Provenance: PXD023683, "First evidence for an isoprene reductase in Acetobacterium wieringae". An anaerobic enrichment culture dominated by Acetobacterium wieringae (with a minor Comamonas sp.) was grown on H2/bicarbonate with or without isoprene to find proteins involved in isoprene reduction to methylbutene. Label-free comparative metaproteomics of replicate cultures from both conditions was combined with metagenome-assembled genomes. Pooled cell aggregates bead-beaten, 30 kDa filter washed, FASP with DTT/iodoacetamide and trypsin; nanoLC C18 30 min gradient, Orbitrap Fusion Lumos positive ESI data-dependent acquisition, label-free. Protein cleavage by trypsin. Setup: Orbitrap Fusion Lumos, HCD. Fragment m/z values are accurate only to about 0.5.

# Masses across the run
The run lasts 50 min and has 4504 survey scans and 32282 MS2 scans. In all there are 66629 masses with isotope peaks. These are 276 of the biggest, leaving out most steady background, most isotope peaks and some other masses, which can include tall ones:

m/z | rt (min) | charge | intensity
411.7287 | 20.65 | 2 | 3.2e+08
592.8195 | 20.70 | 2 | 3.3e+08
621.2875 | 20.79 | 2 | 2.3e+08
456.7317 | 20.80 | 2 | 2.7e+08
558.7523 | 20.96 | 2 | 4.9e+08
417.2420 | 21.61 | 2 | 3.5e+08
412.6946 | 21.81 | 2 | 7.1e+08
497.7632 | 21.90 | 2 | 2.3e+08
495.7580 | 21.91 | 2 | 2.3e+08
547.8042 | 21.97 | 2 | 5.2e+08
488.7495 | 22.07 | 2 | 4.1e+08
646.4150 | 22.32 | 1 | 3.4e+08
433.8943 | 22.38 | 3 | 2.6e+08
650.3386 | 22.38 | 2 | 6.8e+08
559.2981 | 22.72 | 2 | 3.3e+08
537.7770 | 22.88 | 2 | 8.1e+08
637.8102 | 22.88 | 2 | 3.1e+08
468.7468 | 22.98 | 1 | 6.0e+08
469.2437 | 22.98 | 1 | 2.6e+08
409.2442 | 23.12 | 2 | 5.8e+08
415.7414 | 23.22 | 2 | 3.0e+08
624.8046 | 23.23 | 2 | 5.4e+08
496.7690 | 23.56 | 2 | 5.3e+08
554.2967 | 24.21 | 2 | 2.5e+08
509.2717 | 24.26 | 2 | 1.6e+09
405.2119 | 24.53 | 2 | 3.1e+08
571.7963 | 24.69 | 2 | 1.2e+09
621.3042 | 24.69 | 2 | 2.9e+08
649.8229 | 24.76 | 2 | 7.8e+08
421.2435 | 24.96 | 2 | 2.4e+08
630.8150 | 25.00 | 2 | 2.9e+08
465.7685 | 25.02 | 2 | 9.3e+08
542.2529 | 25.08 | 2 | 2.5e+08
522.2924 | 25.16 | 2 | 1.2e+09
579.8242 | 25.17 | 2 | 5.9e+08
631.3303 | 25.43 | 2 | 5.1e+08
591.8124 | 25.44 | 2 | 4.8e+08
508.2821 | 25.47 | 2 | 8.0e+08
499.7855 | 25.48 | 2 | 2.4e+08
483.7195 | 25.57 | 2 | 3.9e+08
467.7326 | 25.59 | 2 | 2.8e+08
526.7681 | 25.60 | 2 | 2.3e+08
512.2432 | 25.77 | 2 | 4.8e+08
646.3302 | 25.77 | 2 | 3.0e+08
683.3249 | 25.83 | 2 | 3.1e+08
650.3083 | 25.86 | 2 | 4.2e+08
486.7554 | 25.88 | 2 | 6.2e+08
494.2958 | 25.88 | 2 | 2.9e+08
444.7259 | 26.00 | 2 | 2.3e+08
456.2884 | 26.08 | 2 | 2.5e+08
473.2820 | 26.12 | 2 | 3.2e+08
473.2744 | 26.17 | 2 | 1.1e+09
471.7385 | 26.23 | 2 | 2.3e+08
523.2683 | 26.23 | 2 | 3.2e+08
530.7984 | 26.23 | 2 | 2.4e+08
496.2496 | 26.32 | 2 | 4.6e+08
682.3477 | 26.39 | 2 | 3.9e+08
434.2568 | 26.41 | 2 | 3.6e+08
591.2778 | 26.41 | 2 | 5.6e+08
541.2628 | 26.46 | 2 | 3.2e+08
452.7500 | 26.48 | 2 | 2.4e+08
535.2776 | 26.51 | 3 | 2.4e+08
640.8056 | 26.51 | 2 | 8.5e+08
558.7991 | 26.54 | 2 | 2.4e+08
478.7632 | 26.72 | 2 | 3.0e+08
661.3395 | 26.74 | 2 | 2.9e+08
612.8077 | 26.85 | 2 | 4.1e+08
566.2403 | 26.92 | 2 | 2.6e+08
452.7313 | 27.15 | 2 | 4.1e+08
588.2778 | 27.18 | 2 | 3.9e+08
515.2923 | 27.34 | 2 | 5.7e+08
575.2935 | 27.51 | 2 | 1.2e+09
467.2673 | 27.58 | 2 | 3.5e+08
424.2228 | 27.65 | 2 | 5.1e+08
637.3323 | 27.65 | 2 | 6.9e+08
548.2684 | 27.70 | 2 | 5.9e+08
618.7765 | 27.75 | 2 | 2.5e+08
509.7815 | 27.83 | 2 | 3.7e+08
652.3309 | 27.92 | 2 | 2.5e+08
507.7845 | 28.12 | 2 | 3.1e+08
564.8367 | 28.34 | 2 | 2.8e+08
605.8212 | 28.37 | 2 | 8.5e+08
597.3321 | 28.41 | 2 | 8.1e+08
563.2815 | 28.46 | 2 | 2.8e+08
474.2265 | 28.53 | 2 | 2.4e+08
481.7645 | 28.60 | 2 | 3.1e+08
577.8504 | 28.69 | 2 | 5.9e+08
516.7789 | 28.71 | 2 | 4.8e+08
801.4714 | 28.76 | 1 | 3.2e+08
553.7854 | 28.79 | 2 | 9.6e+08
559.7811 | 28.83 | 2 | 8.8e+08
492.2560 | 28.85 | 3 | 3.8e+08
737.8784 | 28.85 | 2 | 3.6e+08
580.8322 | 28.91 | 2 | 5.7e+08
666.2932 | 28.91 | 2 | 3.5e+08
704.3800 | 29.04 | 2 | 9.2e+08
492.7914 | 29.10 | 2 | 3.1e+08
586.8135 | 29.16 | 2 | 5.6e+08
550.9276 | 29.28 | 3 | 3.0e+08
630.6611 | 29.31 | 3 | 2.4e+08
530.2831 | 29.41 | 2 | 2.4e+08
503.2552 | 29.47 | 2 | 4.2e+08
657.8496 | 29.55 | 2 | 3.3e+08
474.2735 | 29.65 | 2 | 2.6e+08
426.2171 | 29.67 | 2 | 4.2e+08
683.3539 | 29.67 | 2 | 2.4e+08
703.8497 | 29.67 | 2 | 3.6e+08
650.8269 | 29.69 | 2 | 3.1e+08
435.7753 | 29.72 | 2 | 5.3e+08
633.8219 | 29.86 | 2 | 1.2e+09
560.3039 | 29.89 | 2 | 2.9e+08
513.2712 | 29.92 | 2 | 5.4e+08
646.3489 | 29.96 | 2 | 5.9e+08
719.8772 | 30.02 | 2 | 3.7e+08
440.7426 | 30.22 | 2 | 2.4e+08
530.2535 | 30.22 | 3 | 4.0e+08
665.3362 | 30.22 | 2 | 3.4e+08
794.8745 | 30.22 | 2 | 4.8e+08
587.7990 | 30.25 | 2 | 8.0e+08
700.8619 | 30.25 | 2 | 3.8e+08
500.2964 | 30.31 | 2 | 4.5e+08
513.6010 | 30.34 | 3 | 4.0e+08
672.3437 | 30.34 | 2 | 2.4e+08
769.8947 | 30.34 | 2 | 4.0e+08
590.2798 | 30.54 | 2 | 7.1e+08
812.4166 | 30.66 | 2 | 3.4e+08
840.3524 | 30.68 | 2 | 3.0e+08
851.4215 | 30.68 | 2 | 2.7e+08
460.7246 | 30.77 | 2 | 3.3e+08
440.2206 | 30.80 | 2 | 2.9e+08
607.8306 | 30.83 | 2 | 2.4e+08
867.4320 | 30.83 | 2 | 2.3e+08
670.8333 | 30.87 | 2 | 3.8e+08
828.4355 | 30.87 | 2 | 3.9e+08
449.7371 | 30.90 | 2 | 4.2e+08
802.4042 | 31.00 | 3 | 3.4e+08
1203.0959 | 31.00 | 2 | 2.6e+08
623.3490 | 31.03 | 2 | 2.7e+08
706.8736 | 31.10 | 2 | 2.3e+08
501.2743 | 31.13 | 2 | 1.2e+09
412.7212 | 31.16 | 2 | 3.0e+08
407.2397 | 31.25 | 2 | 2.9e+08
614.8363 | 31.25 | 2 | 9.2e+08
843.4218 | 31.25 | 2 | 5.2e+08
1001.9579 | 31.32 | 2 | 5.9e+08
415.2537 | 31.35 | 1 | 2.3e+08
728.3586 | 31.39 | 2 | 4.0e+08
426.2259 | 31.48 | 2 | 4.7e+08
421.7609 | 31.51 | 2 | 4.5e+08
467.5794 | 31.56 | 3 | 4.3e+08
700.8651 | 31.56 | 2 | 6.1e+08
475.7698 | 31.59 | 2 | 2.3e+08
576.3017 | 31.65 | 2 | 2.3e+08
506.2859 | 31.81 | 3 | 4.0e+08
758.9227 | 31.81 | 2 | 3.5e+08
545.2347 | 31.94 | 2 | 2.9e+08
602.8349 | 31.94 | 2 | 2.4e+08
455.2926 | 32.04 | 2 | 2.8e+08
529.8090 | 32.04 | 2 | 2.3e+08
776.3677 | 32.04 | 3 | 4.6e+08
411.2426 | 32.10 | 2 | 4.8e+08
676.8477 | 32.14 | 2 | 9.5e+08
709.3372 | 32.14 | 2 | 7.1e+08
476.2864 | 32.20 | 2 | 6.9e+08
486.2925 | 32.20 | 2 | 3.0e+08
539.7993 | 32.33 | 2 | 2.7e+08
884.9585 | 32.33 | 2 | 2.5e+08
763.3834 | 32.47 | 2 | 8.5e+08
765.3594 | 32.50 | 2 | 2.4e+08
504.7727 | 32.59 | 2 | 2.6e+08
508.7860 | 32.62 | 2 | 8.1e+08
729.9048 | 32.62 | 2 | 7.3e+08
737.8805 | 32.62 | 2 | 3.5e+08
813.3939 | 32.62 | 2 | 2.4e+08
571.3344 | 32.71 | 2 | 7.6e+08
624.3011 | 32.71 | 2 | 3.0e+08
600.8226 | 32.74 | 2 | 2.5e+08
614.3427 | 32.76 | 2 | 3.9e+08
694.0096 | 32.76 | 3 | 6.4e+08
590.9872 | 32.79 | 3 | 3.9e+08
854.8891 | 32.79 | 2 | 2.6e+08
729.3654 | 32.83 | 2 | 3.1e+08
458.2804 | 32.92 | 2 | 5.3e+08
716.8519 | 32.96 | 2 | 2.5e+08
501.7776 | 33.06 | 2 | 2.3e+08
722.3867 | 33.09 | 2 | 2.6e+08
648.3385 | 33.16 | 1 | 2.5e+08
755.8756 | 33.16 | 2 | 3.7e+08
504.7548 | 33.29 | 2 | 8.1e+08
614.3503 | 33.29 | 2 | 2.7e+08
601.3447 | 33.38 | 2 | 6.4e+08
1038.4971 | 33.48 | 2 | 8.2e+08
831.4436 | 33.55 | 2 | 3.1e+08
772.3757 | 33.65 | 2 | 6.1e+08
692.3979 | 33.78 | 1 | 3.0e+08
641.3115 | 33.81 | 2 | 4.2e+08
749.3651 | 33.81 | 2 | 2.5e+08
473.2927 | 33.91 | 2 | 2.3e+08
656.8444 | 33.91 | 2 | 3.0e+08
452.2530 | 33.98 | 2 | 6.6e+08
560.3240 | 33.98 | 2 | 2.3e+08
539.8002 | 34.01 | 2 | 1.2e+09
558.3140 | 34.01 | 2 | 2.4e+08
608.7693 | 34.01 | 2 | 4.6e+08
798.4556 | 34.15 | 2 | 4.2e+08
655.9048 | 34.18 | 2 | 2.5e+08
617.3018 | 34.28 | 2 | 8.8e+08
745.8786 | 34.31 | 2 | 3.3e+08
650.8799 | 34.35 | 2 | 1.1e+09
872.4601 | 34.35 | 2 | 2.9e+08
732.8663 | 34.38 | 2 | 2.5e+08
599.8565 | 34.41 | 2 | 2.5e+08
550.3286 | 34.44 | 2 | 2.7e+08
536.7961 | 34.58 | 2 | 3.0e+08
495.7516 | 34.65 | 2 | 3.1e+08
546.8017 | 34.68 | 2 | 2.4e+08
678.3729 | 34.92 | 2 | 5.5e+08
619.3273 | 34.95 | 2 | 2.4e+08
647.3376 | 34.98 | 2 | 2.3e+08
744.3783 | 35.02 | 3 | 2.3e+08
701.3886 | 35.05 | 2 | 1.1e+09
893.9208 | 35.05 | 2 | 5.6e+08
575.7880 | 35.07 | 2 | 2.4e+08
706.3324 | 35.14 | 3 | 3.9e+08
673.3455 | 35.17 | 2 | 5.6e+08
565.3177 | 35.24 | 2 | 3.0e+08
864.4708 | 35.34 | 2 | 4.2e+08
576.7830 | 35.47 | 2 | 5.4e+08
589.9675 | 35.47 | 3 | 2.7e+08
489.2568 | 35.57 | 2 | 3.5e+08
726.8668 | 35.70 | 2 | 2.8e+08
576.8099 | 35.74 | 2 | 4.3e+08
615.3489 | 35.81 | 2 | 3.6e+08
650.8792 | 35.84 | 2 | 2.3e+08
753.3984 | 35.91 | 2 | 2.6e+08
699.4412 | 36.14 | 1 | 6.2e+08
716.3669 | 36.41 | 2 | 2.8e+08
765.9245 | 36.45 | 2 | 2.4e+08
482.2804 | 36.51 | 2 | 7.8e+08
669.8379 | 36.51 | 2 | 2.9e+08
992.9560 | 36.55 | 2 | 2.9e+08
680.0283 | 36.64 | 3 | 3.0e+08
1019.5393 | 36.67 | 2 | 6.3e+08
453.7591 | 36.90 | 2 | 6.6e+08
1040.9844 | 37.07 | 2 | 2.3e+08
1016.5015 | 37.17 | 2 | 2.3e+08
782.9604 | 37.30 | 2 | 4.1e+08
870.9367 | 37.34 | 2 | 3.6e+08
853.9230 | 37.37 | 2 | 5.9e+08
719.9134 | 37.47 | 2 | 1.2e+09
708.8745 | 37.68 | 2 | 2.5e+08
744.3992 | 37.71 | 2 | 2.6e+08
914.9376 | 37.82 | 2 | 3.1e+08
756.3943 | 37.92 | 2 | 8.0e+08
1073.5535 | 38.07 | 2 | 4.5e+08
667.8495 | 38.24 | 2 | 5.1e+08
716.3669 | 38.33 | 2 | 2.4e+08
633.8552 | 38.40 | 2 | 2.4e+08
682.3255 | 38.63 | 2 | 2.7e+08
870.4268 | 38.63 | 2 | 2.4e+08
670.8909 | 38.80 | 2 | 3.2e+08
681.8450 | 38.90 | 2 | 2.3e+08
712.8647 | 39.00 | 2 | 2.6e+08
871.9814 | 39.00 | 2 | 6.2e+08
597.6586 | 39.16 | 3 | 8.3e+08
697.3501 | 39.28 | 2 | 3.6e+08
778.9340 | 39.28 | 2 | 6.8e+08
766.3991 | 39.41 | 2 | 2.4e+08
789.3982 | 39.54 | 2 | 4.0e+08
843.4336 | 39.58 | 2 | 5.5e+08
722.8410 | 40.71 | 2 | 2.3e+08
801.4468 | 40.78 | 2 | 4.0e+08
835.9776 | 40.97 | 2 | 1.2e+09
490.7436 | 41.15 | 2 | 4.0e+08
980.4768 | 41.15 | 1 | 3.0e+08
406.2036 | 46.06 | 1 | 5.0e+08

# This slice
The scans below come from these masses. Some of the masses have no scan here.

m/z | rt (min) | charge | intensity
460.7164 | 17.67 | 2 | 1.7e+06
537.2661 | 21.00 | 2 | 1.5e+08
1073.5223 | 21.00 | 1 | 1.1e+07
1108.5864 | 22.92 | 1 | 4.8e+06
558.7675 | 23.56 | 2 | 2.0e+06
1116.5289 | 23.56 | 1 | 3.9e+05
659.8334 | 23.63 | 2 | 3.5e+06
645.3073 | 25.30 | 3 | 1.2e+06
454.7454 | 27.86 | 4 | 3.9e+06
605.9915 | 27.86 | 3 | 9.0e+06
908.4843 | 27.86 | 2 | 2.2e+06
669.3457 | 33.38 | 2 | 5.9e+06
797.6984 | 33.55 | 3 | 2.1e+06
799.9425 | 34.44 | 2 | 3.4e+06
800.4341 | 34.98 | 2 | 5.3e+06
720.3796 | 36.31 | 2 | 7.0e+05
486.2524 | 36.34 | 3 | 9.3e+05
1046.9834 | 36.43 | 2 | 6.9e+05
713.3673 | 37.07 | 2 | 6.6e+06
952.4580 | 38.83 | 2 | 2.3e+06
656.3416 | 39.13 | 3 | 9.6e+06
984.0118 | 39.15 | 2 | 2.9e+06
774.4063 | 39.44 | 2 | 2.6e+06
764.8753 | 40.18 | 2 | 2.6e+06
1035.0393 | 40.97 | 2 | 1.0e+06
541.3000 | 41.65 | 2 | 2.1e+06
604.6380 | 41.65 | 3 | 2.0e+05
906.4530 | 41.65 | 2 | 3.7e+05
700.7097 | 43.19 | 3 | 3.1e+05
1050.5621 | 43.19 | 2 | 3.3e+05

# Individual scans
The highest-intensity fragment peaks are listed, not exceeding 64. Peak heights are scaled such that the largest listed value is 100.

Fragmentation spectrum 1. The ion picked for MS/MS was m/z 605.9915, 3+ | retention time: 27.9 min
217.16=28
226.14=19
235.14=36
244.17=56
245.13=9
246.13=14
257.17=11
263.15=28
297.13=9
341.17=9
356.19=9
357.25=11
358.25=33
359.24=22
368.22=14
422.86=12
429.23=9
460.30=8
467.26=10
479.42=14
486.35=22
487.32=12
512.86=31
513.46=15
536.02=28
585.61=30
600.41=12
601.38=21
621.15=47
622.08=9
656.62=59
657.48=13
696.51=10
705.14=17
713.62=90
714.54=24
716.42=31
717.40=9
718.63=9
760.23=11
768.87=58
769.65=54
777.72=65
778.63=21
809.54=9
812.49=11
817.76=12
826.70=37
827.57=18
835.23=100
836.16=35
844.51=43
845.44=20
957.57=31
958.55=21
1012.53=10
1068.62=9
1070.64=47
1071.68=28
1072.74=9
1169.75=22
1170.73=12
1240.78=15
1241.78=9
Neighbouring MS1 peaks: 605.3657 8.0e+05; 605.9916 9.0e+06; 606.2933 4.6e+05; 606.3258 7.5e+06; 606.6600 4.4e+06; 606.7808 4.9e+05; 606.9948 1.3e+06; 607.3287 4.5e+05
Interpreted peaks: y15^2+ = 835.23; y13^2+ = 713.62; y14^2+ = 777.72; y12^2+ = 656.62; y2 = 244.17; y11^2+ = 621.15; y9 = 1070.64; y7 = 844.51; a2 = 235.14; y3 = 358.25; y8 = 957.57; y6 = 716.42; y10^2+ = 585.61; b2 = 263.15; y9 M+1 = 1071.68; y9^2+ = 536.02; y4 = 486.35; y10 = 1169.75; y8 M+1 = 958.55; y5 = 601.38; y7 M+1 = 845.44; y11 = 1240.78; y8^2+ = 479.42; y7^2+ = 422.86; y10 M+1 = 1170.73; y6 M+1 = 717.40; y11 M+1 = 1241.78
Proposed sequence: FDQNAAVLIKDDKNPK
Conf.: 99%
Lower-ranked matches: -

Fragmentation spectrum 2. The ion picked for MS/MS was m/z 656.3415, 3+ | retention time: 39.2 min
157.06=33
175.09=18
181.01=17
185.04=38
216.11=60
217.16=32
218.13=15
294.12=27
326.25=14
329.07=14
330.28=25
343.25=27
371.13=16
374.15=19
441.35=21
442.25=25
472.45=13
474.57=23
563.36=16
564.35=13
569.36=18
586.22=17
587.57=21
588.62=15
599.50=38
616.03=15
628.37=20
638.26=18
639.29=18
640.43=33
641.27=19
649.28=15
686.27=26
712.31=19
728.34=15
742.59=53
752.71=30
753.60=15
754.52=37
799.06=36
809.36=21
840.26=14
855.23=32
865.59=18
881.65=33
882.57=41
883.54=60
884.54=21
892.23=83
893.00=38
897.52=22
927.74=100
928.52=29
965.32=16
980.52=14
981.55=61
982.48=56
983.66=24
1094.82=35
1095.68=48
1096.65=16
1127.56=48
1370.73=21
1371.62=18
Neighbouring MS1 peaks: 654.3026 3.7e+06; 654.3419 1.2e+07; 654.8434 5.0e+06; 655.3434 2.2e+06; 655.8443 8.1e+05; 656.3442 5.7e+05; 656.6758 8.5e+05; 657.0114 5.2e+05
Interpreted peaks: y17^2+ = 927.74; y16^2+ = 892.23; y13^2+ = 742.59; y10 = 1127.56; y5 = 599.50; b2 = 185.04; y14^2+ = 799.06; a2 = 157.06; y2 = 294.12; a4 = 343.25; y12^2+ = 686.27; y8 = 897.52; y3 = 441.35; y12 = 1370.73; y11^2+ or b12^2+ = 628.37; y6 or b7 = 712.31; y12 M+1 = 1371.62; a6 = 569.36; b4 = 371.13; b14^2+ = 728.34
Proposed sequence: IAGEILDKDDNALSAFFK
Conf.: 99%
Lower-ranked matches: -

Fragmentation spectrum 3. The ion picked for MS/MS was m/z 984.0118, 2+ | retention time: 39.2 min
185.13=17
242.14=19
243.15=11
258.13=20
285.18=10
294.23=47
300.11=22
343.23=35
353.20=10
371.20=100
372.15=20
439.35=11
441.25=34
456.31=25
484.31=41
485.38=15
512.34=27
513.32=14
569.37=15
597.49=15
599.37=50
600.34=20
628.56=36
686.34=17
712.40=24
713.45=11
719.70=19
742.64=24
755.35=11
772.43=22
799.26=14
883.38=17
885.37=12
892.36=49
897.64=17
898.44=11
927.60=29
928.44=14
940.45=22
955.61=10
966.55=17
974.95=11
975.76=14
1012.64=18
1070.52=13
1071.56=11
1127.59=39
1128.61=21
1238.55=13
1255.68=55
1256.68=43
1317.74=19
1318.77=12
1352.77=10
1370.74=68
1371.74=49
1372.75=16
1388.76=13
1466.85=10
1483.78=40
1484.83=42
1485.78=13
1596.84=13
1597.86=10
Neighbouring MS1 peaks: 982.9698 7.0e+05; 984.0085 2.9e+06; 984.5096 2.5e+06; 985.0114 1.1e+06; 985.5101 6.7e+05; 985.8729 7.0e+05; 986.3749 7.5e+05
Same neutral mass as scan 2, in a different charge state and at about the same time. Shared peaks include that scan's y3, y5, y8, y10, y12, y13^2+, y14^2+ and y16^2+.
Interpreted peaks: b4 = 371.20; y12 = 1370.74; y11 = 1255.68; y5 = 599.37; y16^2+ = 892.36; y12 M+1 = 1371.74; y2 = 294.23; y11 M+1 = 1256.68; y13 M+1 = 1484.83; b5 = 484.31; y13 = 1483.78; y10 = 1127.59; y11^2+ or b12^2+ = 628.56; a4 = 343.23; y3 = 441.25; y17^2+ or a9 = 927.60; y4 = 512.34; a5 = 456.31; y6 or b7 = 712.40; y13^2+ = 742.64; y10 M+1 = 1128.61; y5 M+1 = 600.34; b4 M+1 = 372.15; b3 = 242.14; y9 = 1012.64; y8 = 897.64; b2 = 185.13; a6 = 569.37; b6 = 597.49; b5 M+1 = 485.38; y14^2+ = 799.26; b12-NH3 or y11-NH3 = 1238.55; y14 = 1596.84; b10 = 1070.52; p-H2O^2+ = 974.95; y14 M+1 = 1597.86; b9 = 955.61; y12-H2O = 1352.77; b4-H2O = 353.20; y13-NH3 = 1466.85
Proposed sequence: IAGEILDKDDNALSAFFK
Conf.: 99%
Lower-ranked matches: -

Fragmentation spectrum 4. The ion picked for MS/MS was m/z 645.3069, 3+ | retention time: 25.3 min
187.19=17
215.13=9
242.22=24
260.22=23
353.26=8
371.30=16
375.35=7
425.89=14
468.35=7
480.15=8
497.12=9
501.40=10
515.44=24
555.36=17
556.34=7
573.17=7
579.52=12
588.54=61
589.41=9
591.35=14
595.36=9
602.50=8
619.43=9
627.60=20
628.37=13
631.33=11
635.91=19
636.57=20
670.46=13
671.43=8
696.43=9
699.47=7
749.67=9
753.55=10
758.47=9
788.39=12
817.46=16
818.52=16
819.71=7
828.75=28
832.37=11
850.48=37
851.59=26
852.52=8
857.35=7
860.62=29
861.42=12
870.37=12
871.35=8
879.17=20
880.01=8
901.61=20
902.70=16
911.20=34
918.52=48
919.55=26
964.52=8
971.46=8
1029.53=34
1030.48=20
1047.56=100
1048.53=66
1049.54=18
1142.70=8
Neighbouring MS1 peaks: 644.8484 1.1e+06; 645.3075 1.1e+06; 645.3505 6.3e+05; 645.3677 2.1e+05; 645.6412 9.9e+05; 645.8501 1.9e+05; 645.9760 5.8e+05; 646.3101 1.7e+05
Interpreted peaks: y8 = 850.48; y17^2+ = 911.20; y16^2+ = 860.62; y2-H2O = 242.22; y2 = 260.22; a2 = 187.19; y8^2+ = 425.89; b11^2+ = 591.35; b13^2+ or y12-H2O^2+ = 670.46; y8-H2O or y15^2+ = 832.37; y7 = 753.55; y6 = 696.43; b2 = 215.13; y5 = 595.36; y14^2+ = 758.47; y9 = 964.52; y3 = 375.35
Proposed sequence: ITGM[Oxidation]TGHQQNPGTGYDLK
Conf.: 99%
Lower-ranked matches: -

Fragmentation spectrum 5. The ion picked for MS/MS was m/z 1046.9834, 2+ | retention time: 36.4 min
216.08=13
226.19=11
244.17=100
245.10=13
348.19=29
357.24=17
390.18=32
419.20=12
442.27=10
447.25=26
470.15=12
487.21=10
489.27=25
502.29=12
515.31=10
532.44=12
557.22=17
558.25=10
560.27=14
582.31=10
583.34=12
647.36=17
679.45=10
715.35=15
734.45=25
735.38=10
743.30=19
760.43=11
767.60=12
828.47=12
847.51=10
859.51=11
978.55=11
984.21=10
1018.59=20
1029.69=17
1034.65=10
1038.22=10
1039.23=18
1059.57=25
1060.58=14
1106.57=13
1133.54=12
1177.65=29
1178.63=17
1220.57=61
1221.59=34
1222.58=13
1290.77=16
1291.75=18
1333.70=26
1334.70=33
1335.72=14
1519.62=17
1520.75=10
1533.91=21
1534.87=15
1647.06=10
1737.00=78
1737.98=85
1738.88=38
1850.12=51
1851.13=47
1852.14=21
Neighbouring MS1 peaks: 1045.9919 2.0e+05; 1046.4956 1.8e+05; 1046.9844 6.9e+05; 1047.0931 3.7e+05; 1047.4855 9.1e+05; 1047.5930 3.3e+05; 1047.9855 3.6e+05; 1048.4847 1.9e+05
Interpreted peaks: b2 = 244.17; y13 = 1220.57; y18 = 1850.12; y18 M+1 = 1851.13; y13 M+1 = 1221.59; y4 = 390.18; y14 = 1333.70; y5 = 489.27; y8 = 734.45; y11 = 1018.59; b6-NH3 = 743.30; y7 = 647.36; b5-NH3 = 557.22; a2 = 216.08; y12 = 1133.54; b2-H2O = 226.19; b6 or y15^2+ = 760.43; p-H2O^2+ = 1038.22; y9 = 847.51; y8 M+1 = 735.38; b4-H2O = 442.27
Proposed sequence: GWESNWISDGNLSGTVGEGK
Conf.: 99%
Lower-ranked matches: -

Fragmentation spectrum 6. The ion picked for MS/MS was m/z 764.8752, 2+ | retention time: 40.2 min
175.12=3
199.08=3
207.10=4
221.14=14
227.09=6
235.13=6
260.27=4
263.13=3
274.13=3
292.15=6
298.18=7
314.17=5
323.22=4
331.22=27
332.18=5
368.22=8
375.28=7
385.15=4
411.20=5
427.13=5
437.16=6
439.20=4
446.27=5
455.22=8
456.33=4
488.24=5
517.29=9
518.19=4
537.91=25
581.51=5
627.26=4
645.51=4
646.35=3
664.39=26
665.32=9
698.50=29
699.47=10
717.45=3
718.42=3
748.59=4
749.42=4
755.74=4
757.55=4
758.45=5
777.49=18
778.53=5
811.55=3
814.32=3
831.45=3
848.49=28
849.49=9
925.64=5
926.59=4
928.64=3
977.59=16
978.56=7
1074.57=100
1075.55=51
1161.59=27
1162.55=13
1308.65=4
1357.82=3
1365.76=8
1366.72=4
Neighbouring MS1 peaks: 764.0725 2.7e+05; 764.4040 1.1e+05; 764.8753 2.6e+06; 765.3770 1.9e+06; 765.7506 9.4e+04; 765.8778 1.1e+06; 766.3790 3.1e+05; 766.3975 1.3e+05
Interpreted peaks: y10 = 1074.57; y10 M+1 = 1075.55; y8 = 848.49; y3 = 331.22; y11 = 1161.59; y6 = 664.39; y10^2+ = 537.91; y7 = 777.49; y9 = 977.59; b2 = 221.14; y11 M+1 = 1162.55; y6 M+1 = 665.32; y8 M+1 = 849.49; y5 = 517.29; y13 = 1365.76; b4 = 455.22; b3 = 368.22; y9 M+1 = 978.56; b4-H2O = 437.16; a4 = 427.13; y4 = 446.27; y7 M+1 = 778.53; y3-NH3 = 314.17; y11^2+ = 581.51; y13 M+1 = 1366.72; y5 M+1 = 518.19; y12 = 1308.65; y8-NH3 = 831.45; y2 = 274.13; y1 = 175.12
Proposed sequence: YGFSPEALFADGVR
Conf.: 99%
Lower-ranked matches: -

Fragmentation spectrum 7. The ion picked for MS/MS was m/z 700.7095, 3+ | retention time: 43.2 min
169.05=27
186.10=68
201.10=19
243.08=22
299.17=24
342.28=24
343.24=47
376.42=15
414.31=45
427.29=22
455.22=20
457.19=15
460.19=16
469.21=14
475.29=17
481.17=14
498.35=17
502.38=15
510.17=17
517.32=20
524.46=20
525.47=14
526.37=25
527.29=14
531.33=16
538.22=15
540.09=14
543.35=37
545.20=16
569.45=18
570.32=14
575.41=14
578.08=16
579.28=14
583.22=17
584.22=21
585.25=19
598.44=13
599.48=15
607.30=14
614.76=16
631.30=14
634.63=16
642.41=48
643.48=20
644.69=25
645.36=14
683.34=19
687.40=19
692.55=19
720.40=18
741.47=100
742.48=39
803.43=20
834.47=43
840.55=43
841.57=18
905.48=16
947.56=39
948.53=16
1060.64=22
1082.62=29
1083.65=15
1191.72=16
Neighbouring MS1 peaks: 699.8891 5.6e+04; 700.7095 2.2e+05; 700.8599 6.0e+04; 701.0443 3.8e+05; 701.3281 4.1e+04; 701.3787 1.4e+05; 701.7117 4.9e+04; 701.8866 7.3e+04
Interpreted peaks: y7 = 741.47; b2 = 186.10; y6 = 642.41; y3 = 343.24; y4 = 414.31; y8 = 840.55; b8 = 834.47; y7 M+1 = 742.48; y5 = 543.35; y10 = 1082.62; b2-NH3 = 169.05; b3 = 299.17; y6 M+1 = 643.48; y8 M+1 = 841.57; b9 = 905.48; y10 M+1 = 1083.65; b12^2+ = 631.30; y11^2+ = 598.44
Proposed sequence: GQIFDAMAAINQVVVEAPVK
Conf.: 99%
Lower-ranked matches: -

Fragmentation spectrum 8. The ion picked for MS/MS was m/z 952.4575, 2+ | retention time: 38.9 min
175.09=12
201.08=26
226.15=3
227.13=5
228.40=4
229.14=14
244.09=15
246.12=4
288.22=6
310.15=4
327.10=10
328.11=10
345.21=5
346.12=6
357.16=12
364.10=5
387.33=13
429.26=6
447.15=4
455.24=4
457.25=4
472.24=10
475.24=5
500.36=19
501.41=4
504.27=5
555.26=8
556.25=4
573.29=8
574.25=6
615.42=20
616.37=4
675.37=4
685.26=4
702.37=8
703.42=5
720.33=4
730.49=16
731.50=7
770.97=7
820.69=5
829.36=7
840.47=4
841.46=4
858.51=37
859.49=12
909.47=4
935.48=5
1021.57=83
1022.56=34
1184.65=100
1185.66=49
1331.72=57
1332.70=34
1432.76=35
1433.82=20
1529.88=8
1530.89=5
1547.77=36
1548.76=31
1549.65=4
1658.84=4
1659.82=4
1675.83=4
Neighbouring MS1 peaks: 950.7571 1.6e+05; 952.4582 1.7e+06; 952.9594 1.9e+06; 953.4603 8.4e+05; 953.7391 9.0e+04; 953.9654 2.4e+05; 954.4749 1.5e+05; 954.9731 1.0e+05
Interpreted peaks: y9 = 1184.65; y8 = 1021.57; y10 = 1331.72; y9 M+1 = 1185.66; y7 = 858.51; y12 = 1547.77; y11 = 1432.76; y8 M+1 = 1022.56; y10 M+1 = 1332.70; y12 M+1 = 1548.76; a2 = 201.08; y5 = 615.42; y11 M+1 = 1433.82; y4 = 500.36; y6 = 730.49; b2 = 229.14; y3 = 387.33; b3 = 357.16; y7 M+1 = 859.49; y1 = 175.09; b4 = 472.24; b5 = 573.29; y12-H2O = 1529.88; b6-H2O = 702.37; b5-H2O = 555.26; y6 M+1 = 731.50; y2 = 288.22; y12-H2O M+1 = 1530.89; y5 M+1 = 616.37; b4-NH3 = 455.24; y7-H2O = 840.47; y13 = 1675.83; y13-NH3 M+1 = 1659.82; b6 = 720.33; y4 M+1 = 501.41; y13-NH3 = 1658.84
Proposed sequence: DLQDTFYYQDDIVLR
Conf.: 99%
Lower-ranked matches: -

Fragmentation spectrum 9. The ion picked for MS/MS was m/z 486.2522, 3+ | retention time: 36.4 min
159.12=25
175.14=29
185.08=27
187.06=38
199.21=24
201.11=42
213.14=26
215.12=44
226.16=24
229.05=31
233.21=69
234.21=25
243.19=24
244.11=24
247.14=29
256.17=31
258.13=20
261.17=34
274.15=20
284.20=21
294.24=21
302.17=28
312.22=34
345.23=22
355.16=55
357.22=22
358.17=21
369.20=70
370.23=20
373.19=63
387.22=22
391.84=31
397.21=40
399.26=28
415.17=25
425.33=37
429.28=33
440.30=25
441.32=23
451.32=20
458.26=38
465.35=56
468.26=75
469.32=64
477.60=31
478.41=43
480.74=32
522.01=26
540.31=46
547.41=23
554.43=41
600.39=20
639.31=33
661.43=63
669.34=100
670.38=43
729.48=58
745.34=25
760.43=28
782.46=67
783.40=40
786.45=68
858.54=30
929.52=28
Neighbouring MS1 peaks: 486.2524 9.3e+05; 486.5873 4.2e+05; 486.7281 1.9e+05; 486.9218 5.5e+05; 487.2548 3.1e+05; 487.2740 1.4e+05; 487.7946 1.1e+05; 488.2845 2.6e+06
Interpreted peaks: y5 = 669.34; y6 = 782.46; y7^2+ = 465.35; y5 M+1 = 670.38; y4 = 554.43; b4-H2O = 397.21; y6 M+1 = 783.40; b2 = 187.06; y3 = 425.33; y2 = 312.22; y6^2+ = 391.84; y1 = 175.14; b3 = 302.17; y7 = 929.52; y8^2+ = 522.01; y3^2+ = 213.14; a2 = 159.12; b4 = 415.17; a4 = 387.22; b3-H2O = 284.20; y2-H2O = 294.24; a3 = 274.15
Proposed sequence: EGDILFIDEIHR
Conf.: 99%
Lower-ranked matches: -

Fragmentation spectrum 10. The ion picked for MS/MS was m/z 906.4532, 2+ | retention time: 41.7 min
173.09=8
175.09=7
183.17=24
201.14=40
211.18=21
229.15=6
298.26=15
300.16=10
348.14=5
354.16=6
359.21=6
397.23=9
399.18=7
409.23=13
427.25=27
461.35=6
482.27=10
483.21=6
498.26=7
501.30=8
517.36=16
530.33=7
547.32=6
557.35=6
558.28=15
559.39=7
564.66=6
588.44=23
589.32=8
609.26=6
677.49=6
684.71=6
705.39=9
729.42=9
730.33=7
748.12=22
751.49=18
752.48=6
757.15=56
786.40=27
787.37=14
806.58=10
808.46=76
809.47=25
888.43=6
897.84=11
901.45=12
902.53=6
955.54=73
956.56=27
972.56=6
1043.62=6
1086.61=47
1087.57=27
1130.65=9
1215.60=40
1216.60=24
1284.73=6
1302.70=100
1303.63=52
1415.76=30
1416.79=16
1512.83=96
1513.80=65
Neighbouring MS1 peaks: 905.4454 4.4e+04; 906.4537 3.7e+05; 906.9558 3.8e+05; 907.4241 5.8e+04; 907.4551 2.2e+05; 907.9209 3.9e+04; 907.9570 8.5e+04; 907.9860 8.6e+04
Interpreted peaks: y11 = 1302.70; y13 = 1512.83; y7 = 808.46; y8 = 955.54; y13 M+1 = 1513.80; y13^2+ = 757.15; y11 M+1 = 1303.63; y9 = 1086.61; b2 = 201.14; y10 = 1215.60; y12 = 1415.76; y8 M+1 = 956.56; y9 M+1 = 1087.57; y7 M+1 = 809.47; y10 M+1 = 1216.60; b2-H2O = 183.17; y5 = 588.44; y13-H2O^2+ = 748.12; y6 = 751.49; y4 = 517.36; y12 M+1 = 1416.79; p-H2O^2+ = 897.84; y14^2+ = 806.58; b3 = 300.16; a5 = 482.27; b4 = 397.23; a2 = 173.09; y5 M+1 = 589.32; y1 = 175.09; y11-H2O = 1284.73; y6 M+1 = 752.48; b10-H2O = 1043.62
Proposed sequence: AEVPLSEMFGYATQLR
Conf.: 99%
Lower-ranked matches: -

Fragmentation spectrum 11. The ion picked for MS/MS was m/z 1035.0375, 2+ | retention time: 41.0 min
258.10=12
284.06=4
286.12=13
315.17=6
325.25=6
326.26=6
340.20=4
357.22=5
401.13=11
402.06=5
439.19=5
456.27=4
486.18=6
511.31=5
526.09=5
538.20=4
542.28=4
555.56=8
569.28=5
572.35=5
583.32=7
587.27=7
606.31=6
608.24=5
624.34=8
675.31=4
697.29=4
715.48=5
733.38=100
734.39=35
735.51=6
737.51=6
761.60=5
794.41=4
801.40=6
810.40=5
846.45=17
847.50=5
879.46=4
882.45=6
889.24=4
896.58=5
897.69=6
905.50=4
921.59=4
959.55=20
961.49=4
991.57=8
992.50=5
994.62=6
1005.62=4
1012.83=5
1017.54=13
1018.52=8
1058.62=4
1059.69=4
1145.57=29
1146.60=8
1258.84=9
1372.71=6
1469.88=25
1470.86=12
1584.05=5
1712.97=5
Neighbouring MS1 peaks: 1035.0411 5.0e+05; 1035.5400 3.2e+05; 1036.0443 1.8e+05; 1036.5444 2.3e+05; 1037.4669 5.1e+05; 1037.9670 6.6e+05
Interpreted peaks: y7 = 733.38; y7 M+1 = 734.39; y11 = 1145.57; y14 = 1469.88; y9 = 959.55; y8 = 846.45; b2 = 286.12; y14 M+1 = 1470.86; a2 = 258.10; y12 = 1258.84; y11 M+1 = 1146.60; b5-NH3 = 583.32; y3-H2O = 315.17; b4 = 486.18; b9-NH3 = 994.62; y13 = 1372.71; b3 = 357.22; y7-H2O = 715.48; y8 M+1 = 847.50; y16 = 1712.97; y15 = 1584.05; a5 = 572.35; a8 = 896.58; y10 = 1058.62; b6 = 697.29; b7-NH3 = 794.41
Proposed sequence: WVAENPNISVLIPGMDSVK
Conf.: 99%
Lower-ranked matches: -

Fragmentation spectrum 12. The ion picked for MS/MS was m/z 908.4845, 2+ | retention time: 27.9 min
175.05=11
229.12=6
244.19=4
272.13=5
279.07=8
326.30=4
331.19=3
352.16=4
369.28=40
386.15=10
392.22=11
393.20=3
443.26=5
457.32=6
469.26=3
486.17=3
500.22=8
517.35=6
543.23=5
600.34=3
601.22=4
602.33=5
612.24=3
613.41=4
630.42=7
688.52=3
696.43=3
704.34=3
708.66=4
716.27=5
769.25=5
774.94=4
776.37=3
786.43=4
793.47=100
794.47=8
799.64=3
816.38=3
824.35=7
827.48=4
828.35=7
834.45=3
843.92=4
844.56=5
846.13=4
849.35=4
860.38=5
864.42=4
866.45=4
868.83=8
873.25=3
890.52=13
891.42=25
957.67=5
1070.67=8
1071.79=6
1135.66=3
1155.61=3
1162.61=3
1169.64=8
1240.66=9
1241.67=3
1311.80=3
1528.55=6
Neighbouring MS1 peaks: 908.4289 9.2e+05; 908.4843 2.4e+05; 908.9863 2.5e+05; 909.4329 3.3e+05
The same neutral mass as scan 1, at another charge and at about the same time. Shared peaks include scan 1's y4, y5, y6, y7, y8, y9, y10 and y11.
Interpreted peaks: y11 = 1240.66; y9 = 1070.67; y10 = 1169.64; b6-NH3 = 630.42; y9 M+1 = 1071.79; y8 = 957.67; y7 = 844.56; y6 = 716.27; y2 = 244.19; y5 = 601.22; y7-NH3 = 827.48; y11 M+1 = 1241.67; y12 = 1311.80; y4-NH3 = 469.26; y4 = 486.17
Proposed sequence: FDQNAAVLIKDDKNPK
Conf.: 90%
Lower-ranked matches: -

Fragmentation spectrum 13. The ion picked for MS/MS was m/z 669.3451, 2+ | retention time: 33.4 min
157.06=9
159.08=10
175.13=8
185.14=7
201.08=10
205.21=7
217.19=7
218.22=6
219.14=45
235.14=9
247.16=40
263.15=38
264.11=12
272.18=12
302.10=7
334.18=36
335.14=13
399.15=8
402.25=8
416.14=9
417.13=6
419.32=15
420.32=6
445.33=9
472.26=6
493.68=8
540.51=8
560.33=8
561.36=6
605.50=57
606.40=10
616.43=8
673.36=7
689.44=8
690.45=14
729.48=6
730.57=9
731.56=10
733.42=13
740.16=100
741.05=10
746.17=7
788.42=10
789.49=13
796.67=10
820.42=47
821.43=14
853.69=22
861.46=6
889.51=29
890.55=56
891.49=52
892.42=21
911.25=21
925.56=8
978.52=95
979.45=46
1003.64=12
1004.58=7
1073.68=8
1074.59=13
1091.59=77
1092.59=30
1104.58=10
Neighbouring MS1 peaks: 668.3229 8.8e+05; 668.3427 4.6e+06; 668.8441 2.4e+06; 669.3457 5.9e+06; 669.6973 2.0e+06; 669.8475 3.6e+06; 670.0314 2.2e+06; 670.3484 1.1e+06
Interpreted peaks: y9 = 978.52; y10 = 1091.59; y5 or b6 = 605.50; y8 = 891.49; y7 = 820.42; y9 M+1 = 979.45; a2 = 219.14; b2 = 247.16; y10 M+1 = 1092.59; y8 M+1 = 892.42; y3 = 419.32; y7 M+1 = 821.43; y10-NH3 = 1074.59; y6 or b7 = 733.42; y2 = 272.18; y1-H2O = 157.06; y10-H2O = 1073.68; y1 = 175.13; y3-NH3 = 402.25; y3 M+1 = 420.32
Proposed sequence: FVISASQGEFPR
Conf.: 99%
Lower-ranked matches: -

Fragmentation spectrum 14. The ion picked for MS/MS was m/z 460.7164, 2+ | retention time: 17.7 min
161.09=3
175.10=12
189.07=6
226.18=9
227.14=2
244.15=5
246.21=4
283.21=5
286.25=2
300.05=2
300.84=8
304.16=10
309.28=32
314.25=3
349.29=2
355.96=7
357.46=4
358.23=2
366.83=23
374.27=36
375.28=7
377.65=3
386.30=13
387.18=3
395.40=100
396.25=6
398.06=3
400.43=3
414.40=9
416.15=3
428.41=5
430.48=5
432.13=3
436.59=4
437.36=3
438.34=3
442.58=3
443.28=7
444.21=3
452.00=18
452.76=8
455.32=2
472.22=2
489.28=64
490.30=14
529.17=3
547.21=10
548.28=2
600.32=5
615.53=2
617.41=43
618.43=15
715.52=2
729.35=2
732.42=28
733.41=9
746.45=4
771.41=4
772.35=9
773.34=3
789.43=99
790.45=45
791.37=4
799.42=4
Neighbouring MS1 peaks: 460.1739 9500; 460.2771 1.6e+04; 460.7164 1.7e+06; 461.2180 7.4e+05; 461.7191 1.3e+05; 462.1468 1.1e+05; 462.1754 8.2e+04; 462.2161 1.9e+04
Interpreted peaks: y7^2+ = 395.40; y7 = 789.43; y4 = 489.28; y7 M+1 = 790.45; y5 = 617.41; y3 = 374.27; y5^2+ = 309.28; y6 = 732.42; y6^2+ = 366.83; p-H2O^2+ = 452.00; y5 M+1 = 618.43; y4 M+1 = 490.30; y7-H2O^2+ = 386.30; y1 = 175.10; b3 = 304.16; b5 = 547.21; y6 M+1 = 733.41; y7-NH3 = 772.35; y3 M+1 = 375.28; b2 = 189.07; y5-NH3 = 600.32; y7-H2O = 771.41; b7 = 746.45; y2 = 246.21; a2 = 161.09; b5-H2O = 529.17; y7-NH3 M+1 = 773.34; y4-NH3 = 472.22; b5 M+1 = 548.28; b7-NH3 = 729.35
Proposed sequence: MGDKDQAR
Conf.: 99%
Lower-ranked matches: -

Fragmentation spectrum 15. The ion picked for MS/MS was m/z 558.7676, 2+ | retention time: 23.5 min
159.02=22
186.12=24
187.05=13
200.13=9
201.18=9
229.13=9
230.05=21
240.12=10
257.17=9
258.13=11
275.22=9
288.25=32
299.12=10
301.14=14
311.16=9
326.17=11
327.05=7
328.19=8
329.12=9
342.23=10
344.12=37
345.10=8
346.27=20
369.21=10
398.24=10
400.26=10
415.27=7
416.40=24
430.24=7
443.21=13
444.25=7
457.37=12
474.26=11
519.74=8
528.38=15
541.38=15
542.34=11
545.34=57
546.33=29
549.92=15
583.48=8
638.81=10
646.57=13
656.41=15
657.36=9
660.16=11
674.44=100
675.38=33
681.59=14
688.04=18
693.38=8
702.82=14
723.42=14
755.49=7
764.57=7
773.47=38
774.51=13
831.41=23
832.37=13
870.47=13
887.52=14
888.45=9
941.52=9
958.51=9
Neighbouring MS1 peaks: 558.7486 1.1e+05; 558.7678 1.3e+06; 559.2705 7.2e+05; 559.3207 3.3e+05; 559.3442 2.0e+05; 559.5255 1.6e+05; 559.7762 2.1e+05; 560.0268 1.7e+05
Interpreted peaks: y6 = 674.44; y5 = 545.34; y7 = 773.47; b3 = 344.12; y6 M+1 = 675.38; b1 = 159.02; b2 = 230.05; y3 = 346.27; y6-H2O = 656.41; p-H2O^2+ = 549.92; y8 = 887.52; y7 M+1 = 774.51; b4 = 443.21; y8-NH3 = 870.47; y4 = 474.26; b3-H2O = 326.17; y9-NH3 = 941.52; y8 M+1 = 888.45; y2-H2O = 257.17; y2 = 275.22; y9 = 958.51; y3-H2O = 328.19; a4 = 415.27; y7-H2O = 755.49
Proposed sequence: [Carbamyl]-DANVEAQAQK
Conf.: 85%
Lower-ranked matches: -

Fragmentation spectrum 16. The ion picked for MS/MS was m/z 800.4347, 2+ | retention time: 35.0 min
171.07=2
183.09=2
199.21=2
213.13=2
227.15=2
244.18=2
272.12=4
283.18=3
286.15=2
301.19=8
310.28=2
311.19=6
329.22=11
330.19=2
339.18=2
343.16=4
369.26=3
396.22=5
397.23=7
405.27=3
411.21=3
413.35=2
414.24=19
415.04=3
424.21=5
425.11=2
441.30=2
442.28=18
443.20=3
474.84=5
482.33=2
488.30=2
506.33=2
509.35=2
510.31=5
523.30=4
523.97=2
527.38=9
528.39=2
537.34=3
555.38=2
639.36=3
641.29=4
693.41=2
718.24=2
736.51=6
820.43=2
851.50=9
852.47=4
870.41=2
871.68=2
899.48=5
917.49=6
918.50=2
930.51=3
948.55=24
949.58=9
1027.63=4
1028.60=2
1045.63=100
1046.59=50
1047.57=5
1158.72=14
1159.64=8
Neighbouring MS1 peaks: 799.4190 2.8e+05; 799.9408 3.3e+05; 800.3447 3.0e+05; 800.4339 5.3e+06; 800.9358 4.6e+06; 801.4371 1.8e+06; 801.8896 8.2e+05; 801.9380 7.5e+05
Interpreted peaks: y9 = 1045.63; y9 M+1 = 1046.59; y8 = 948.55; a5 = 414.24; b5 = 442.28; y10 = 1158.72; y8 M+1 = 949.58; a6 = 527.38; y7 = 851.50; y10 M+1 = 1159.64; y6-H2O = 736.51; y8^2+ = 474.84; b5-H2O = 424.21; y7 M+1 = 852.47; y9-H2O = 1027.63; y5 = 641.29; b4 = 343.16; b5 M+1 = 443.20; b6-H2O = 537.34; y8-H2O = 930.51; b3 = 286.15; y2 = 310.28; b6 = 555.38; b5-H2O M+1 = 425.11
Proposed sequence: IGN[Deamidated]GVIPPPITTEYK
Conf.: 98%
Lower-ranked matches: -

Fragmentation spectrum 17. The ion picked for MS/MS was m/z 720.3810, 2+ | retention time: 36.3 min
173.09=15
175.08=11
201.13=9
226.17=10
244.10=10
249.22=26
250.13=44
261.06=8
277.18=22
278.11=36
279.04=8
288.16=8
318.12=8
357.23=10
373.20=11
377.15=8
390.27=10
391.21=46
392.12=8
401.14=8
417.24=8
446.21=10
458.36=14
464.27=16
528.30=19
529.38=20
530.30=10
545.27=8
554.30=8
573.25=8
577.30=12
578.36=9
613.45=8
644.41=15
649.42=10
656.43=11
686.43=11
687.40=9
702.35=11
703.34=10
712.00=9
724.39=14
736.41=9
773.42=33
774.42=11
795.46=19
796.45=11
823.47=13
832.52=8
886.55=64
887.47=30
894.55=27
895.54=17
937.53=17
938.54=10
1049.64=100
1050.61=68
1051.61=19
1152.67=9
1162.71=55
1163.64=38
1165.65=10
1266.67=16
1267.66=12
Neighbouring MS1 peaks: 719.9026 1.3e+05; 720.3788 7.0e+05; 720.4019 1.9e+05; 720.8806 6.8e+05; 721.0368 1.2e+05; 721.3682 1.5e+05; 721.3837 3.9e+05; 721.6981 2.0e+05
Interpreted peaks: y9 = 1049.64; y9 M+1 = 1050.61; y8 = 886.55; y10 = 1162.71; b3 = 391.21; a2 = 250.13; y10 M+1 = 1163.64; b2 = 278.11; y7 = 773.42; y8 M+1 = 887.47; y5 = 529.38; y6 = 644.41; y4 = 458.36; y7 M+1 = 774.42; b3-H2O = 373.20; y1 = 175.08; b5-H2O = 649.42; b4 = 554.30; b3 M+1 = 392.12; b2-NH3 = 261.06
Proposed sequence: NYLYIEDAAIVR
Conf.: 99%
Lower-ranked matches: -

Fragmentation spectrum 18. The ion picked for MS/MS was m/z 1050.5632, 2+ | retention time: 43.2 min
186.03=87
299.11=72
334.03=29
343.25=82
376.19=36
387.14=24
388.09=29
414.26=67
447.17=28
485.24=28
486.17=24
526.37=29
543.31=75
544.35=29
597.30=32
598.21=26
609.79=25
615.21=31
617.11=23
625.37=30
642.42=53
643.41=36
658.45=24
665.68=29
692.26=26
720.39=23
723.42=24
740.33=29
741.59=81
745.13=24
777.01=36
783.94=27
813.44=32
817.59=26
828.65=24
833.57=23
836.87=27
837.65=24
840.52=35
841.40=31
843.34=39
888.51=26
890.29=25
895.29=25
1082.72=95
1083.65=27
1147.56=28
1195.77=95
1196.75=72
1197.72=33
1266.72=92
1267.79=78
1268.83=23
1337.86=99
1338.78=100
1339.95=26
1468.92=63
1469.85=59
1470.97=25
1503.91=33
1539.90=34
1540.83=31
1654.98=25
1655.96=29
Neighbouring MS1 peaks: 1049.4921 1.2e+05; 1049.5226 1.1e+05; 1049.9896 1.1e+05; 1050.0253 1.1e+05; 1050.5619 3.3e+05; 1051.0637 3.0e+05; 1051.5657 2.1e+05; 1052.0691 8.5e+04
The same neutral mass as scan 7, at another charge and at about the same time. The peaks in common include that scan's b3, y3, y4, y5, y6, y7, y8 and y10.
Interpreted peaks: y13 M+1 = 1338.78; y13 = 1337.86; y11 = 1195.77; y10 = 1082.72; y12 = 1266.72; b2 = 186.03; y3 = 343.25; y7 = 741.59; y12 M+1 = 1267.79; y5 = 543.31; b3 = 299.11; y11 M+1 = 1196.75; y4 = 414.26; y14 = 1468.92; y14 M+1 = 1469.85; y6 = 642.42; y8 = 840.52; y15 = 1539.90; y15 M+1 = 1540.83; b6-NH3 = 615.21; y5-NH3 = 526.37; y16 M+1 = 1655.96; y10 M+1 = 1083.65; b9-NH3 = 888.51; y16 = 1654.98; y7-H2O = 723.42
Proposed sequence: GQIFDAMAAINQVVVEAPVK
Conf.: 99%
Lower-ranked matches: -

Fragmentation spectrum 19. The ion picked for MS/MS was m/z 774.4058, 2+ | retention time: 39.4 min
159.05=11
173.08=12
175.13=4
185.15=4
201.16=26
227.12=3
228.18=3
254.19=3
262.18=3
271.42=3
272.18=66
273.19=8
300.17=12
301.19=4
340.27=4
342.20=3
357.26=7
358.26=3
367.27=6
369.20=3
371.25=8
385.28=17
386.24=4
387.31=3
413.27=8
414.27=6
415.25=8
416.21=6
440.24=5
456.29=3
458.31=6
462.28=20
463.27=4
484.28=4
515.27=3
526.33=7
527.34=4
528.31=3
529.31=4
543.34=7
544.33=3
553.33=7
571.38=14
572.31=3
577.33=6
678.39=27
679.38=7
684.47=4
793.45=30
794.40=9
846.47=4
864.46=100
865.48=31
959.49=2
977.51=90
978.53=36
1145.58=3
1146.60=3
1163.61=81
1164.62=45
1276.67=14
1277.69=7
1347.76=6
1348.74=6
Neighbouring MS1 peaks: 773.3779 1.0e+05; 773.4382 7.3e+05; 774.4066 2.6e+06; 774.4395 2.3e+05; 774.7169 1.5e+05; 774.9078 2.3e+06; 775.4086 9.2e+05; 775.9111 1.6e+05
Interpreted peaks: y8 = 864.46; y9 = 977.51; y10 = 1163.61; b3 = 272.18; y10 M+1 = 1164.62; y9 M+1 = 978.53; y8 M+1 = 865.48; y7 = 793.45; y6 = 678.39; b2 = 201.16; y4 = 462.28; b4 = 385.28; b5 = 571.38; y11 = 1276.67; a2 = 173.08; imm(W) = 159.05; y7 M+1 = 794.40; y11 M+1 = 1277.69; b5-H2O = 553.33; a5 = 543.34; y6 M+1 = 679.38; b4-H2O = 367.27; y12 = 1347.76; y12 M+1 = 1348.74; y5 = 577.33; b6 = 684.47; y8-H2O = 846.47; b4 M+1 = 386.24; y1 = 175.13; y4 M+1 = 463.27; y10-NH3 = 1146.60; b5 M+1 = 572.31; b3-H2O = 254.19; y2 = 262.18; y9-H2O = 959.49
Proposed sequence: SLALWIADTDSISR
Conf.: 99%
Lower-ranked matches: -

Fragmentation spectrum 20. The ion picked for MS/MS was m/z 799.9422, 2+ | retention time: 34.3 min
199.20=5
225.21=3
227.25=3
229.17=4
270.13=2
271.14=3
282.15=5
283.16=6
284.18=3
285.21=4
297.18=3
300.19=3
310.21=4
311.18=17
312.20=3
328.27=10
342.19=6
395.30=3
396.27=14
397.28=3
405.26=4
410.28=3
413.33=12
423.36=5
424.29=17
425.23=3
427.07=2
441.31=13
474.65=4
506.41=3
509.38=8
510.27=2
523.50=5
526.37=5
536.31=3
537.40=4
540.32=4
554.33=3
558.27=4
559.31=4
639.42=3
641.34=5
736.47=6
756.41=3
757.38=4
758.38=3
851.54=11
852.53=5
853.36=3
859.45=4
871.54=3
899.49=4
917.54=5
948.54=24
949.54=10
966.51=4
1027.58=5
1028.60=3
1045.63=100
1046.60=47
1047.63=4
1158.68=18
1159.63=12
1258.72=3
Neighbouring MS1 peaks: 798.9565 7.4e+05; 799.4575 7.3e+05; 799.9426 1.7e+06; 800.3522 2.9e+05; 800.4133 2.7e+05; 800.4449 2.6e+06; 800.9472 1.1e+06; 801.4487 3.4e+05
Against scan 16, this peptide measures about 0.99 Da lighter. Recurring here: that scan's y2, y5, y7, y8, y9 and y10.
Interpreted peaks: y9 = 1045.63; y9 M+1 = 1046.60; y8 = 948.54; y10 = 1158.68; b5-NH3 = 424.29; b5 = 441.31; a5 = 413.33; y10 M+1 = 1159.63; y7 = 851.54; y8 M+1 = 949.54; y6-H2O = 736.47; b4 = 342.19; b5-H2O = 423.36; y5 = 641.34; y9-H2O = 1027.58; a6 = 526.37; y7 M+1 = 852.53; y2 = 310.21; b6-NH3 = 537.40; b3 = 285.21; y4 = 540.32; b5-NH3 M+1 = 425.23; b6 = 554.33; b6-H2O = 536.31
Proposed sequence: IGNGVIPPPITTEYK
Conf.: 99%
Lower-ranked matches: -

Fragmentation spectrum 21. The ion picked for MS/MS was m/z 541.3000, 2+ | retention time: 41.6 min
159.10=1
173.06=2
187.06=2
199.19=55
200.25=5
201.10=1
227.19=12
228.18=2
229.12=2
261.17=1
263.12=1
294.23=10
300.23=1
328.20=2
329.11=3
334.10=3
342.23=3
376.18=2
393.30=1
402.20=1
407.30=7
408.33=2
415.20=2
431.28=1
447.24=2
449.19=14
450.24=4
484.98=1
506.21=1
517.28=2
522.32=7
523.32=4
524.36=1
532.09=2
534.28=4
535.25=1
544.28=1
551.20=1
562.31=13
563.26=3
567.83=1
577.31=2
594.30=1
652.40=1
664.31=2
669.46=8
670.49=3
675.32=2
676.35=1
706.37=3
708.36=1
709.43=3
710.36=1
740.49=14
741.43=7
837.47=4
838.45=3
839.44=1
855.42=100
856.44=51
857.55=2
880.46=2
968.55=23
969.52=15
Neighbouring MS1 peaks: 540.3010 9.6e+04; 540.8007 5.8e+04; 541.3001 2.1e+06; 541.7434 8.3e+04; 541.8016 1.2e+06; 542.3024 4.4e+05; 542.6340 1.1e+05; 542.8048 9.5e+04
Interpreted peaks: y7 = 855.42; a2 = 199.19; y7 M+1 = 856.44; y8 = 968.55; y8 M+1 = 969.52; y6 = 740.49; b2 = 227.19; y2 = 294.23; y5 = 669.46; y4 = 522.32; y6 M+1 = 741.43; y3 = 407.30; y7-H2O = 837.47; b3 = 342.23; y5 M+1 = 670.49; y3 M+1 = 408.33
Proposed sequence: IIDAFDLFK
Conf.: 99%
Lower-ranked matches: -

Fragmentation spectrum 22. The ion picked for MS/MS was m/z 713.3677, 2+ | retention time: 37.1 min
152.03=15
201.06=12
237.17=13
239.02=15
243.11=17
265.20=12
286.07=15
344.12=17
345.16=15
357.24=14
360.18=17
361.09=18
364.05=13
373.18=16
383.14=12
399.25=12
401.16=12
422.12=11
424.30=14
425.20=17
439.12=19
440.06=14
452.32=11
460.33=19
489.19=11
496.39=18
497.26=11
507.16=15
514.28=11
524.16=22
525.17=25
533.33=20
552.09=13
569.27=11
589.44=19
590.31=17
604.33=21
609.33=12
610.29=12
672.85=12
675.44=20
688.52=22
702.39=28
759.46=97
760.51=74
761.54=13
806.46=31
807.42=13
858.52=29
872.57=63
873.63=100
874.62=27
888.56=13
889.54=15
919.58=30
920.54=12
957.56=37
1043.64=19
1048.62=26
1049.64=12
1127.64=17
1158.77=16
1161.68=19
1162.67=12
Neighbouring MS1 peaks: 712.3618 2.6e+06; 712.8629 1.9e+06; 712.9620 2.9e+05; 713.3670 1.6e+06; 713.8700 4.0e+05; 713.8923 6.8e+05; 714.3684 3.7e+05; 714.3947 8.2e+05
Interpreted peaks: y8 = 806.46; y9 = 919.58; y10 = 1048.62; y6 = 604.33; y7 = 675.44; y5 = 533.33; y11 = 1161.68; y9^2+ = 460.33; b3-H2O = 360.18; b4 = 507.16; y8 M+1 = 807.42; a2 = 237.17; y10 M+1 = 1049.64; b2 = 265.20; y9 M+1 = 920.54; y11 M+1 = 1162.67
Proposed sequence: YTIELMAAGLSEK
Conf.: 95%
Lower-ranked matches: -

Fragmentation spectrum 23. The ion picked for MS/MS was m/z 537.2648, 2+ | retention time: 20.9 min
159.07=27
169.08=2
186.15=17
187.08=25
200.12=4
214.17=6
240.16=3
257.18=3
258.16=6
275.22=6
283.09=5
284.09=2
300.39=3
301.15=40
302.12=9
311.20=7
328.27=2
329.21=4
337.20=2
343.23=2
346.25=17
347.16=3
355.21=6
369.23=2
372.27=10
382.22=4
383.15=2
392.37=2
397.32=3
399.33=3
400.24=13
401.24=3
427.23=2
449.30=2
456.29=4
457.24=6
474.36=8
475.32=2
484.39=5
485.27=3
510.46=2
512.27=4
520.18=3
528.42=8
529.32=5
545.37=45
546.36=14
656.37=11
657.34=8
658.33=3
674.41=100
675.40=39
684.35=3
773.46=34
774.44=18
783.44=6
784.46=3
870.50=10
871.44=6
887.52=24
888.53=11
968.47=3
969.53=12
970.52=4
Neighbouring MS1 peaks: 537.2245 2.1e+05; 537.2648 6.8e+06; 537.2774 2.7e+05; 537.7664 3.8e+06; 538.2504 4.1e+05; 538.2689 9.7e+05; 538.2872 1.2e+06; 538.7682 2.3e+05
Relative to scan 15, this peptide measures about 43.01 Da lighter. Shared peaks include scan 15's y2, y3, y4, y5, y6, y7 and y8. Shifted by that mass: scan 15's b2 to 187.08, b3 to 301.15, b4 to 400.24.
Interpreted peaks: y6 = 674.41; y5 = 545.37; b3 = 301.15; y6 M+1 = 675.40; y7 = 773.46; a2 = 159.07; b2 = 187.08; y8 = 887.52; y7 M+1 = 774.44; y3 = 346.25; y5 M+1 = 546.36; b4 = 400.24; y6-H2O = 656.37; y8 M+1 = 888.53; a4 = 372.27; y8-NH3 = 870.50; p-H2O^2+ = 528.42; y4 = 474.36; y2 = 275.22; y2-NH3 = 258.16; y8-NH3 M+1 = 871.44; y4-NH3 = 457.24; b3-H2O = 283.09; b4-H2O = 382.22; b5-NH3 = 512.27; y4-H2O = 456.29; y2-H2O = 257.18; b4 M+1 = 401.24; b2-H2O = 169.08; y3-H2O = 328.27; y4 M+1 = 475.32
Proposed sequence: DANVEAQAQK
Conf.: 99%
Lower-ranked matches: -

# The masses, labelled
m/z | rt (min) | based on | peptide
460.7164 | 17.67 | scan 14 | MGDKDQAR
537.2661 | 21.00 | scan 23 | DANVEAQAQK
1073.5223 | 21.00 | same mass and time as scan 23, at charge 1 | DANVEAQAQK
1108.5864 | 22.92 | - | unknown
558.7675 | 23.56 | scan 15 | [Carbamyl]-DANVEAQAQK
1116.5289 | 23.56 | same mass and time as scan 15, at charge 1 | [Carbamyl]-DANVEAQAQK
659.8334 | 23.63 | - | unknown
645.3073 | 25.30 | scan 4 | ITGM[Oxidation]TGHQQNPGTGYDLK
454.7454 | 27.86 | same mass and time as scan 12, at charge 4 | FDQNAAVLIKDDKNPK
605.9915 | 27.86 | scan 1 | FDQNAAVLIKDDKNPK
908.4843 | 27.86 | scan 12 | FDQNAAVLIKDDKNPK
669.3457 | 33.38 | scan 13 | FVISASQGEFPR
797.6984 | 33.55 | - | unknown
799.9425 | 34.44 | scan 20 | IGNGVIPPPITTEYK
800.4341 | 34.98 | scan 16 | IGN[Deamidated]GVIPPPITTEYK
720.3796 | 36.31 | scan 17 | NYLYIEDAAIVR
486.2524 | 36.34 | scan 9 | EGDILFIDEIHR
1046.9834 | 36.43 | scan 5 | GWESNWISDGNLSGTVGEGK
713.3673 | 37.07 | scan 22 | YTIELMAAGLSEK
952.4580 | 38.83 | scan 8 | DLQDTFYYQDDIVLR
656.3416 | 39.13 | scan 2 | IAGEILDKDDNALSAFFK
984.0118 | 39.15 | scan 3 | IAGEILDKDDNALSAFFK
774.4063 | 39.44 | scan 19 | SLALWIADTDSISR
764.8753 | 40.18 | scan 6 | YGFSPEALFADGVR
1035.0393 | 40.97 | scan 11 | WVAENPNISVLIPGMDSVK
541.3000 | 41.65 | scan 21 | IIDAFDLFK
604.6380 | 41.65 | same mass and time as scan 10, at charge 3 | AEVPLSEMFGYATQLR
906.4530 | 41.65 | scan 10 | AEVPLSEMFGYATQLR
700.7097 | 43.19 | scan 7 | GQIFDAMAAINQVVVEAPVK
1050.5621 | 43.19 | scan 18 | GQIFDAMAAINQVVVEAPVK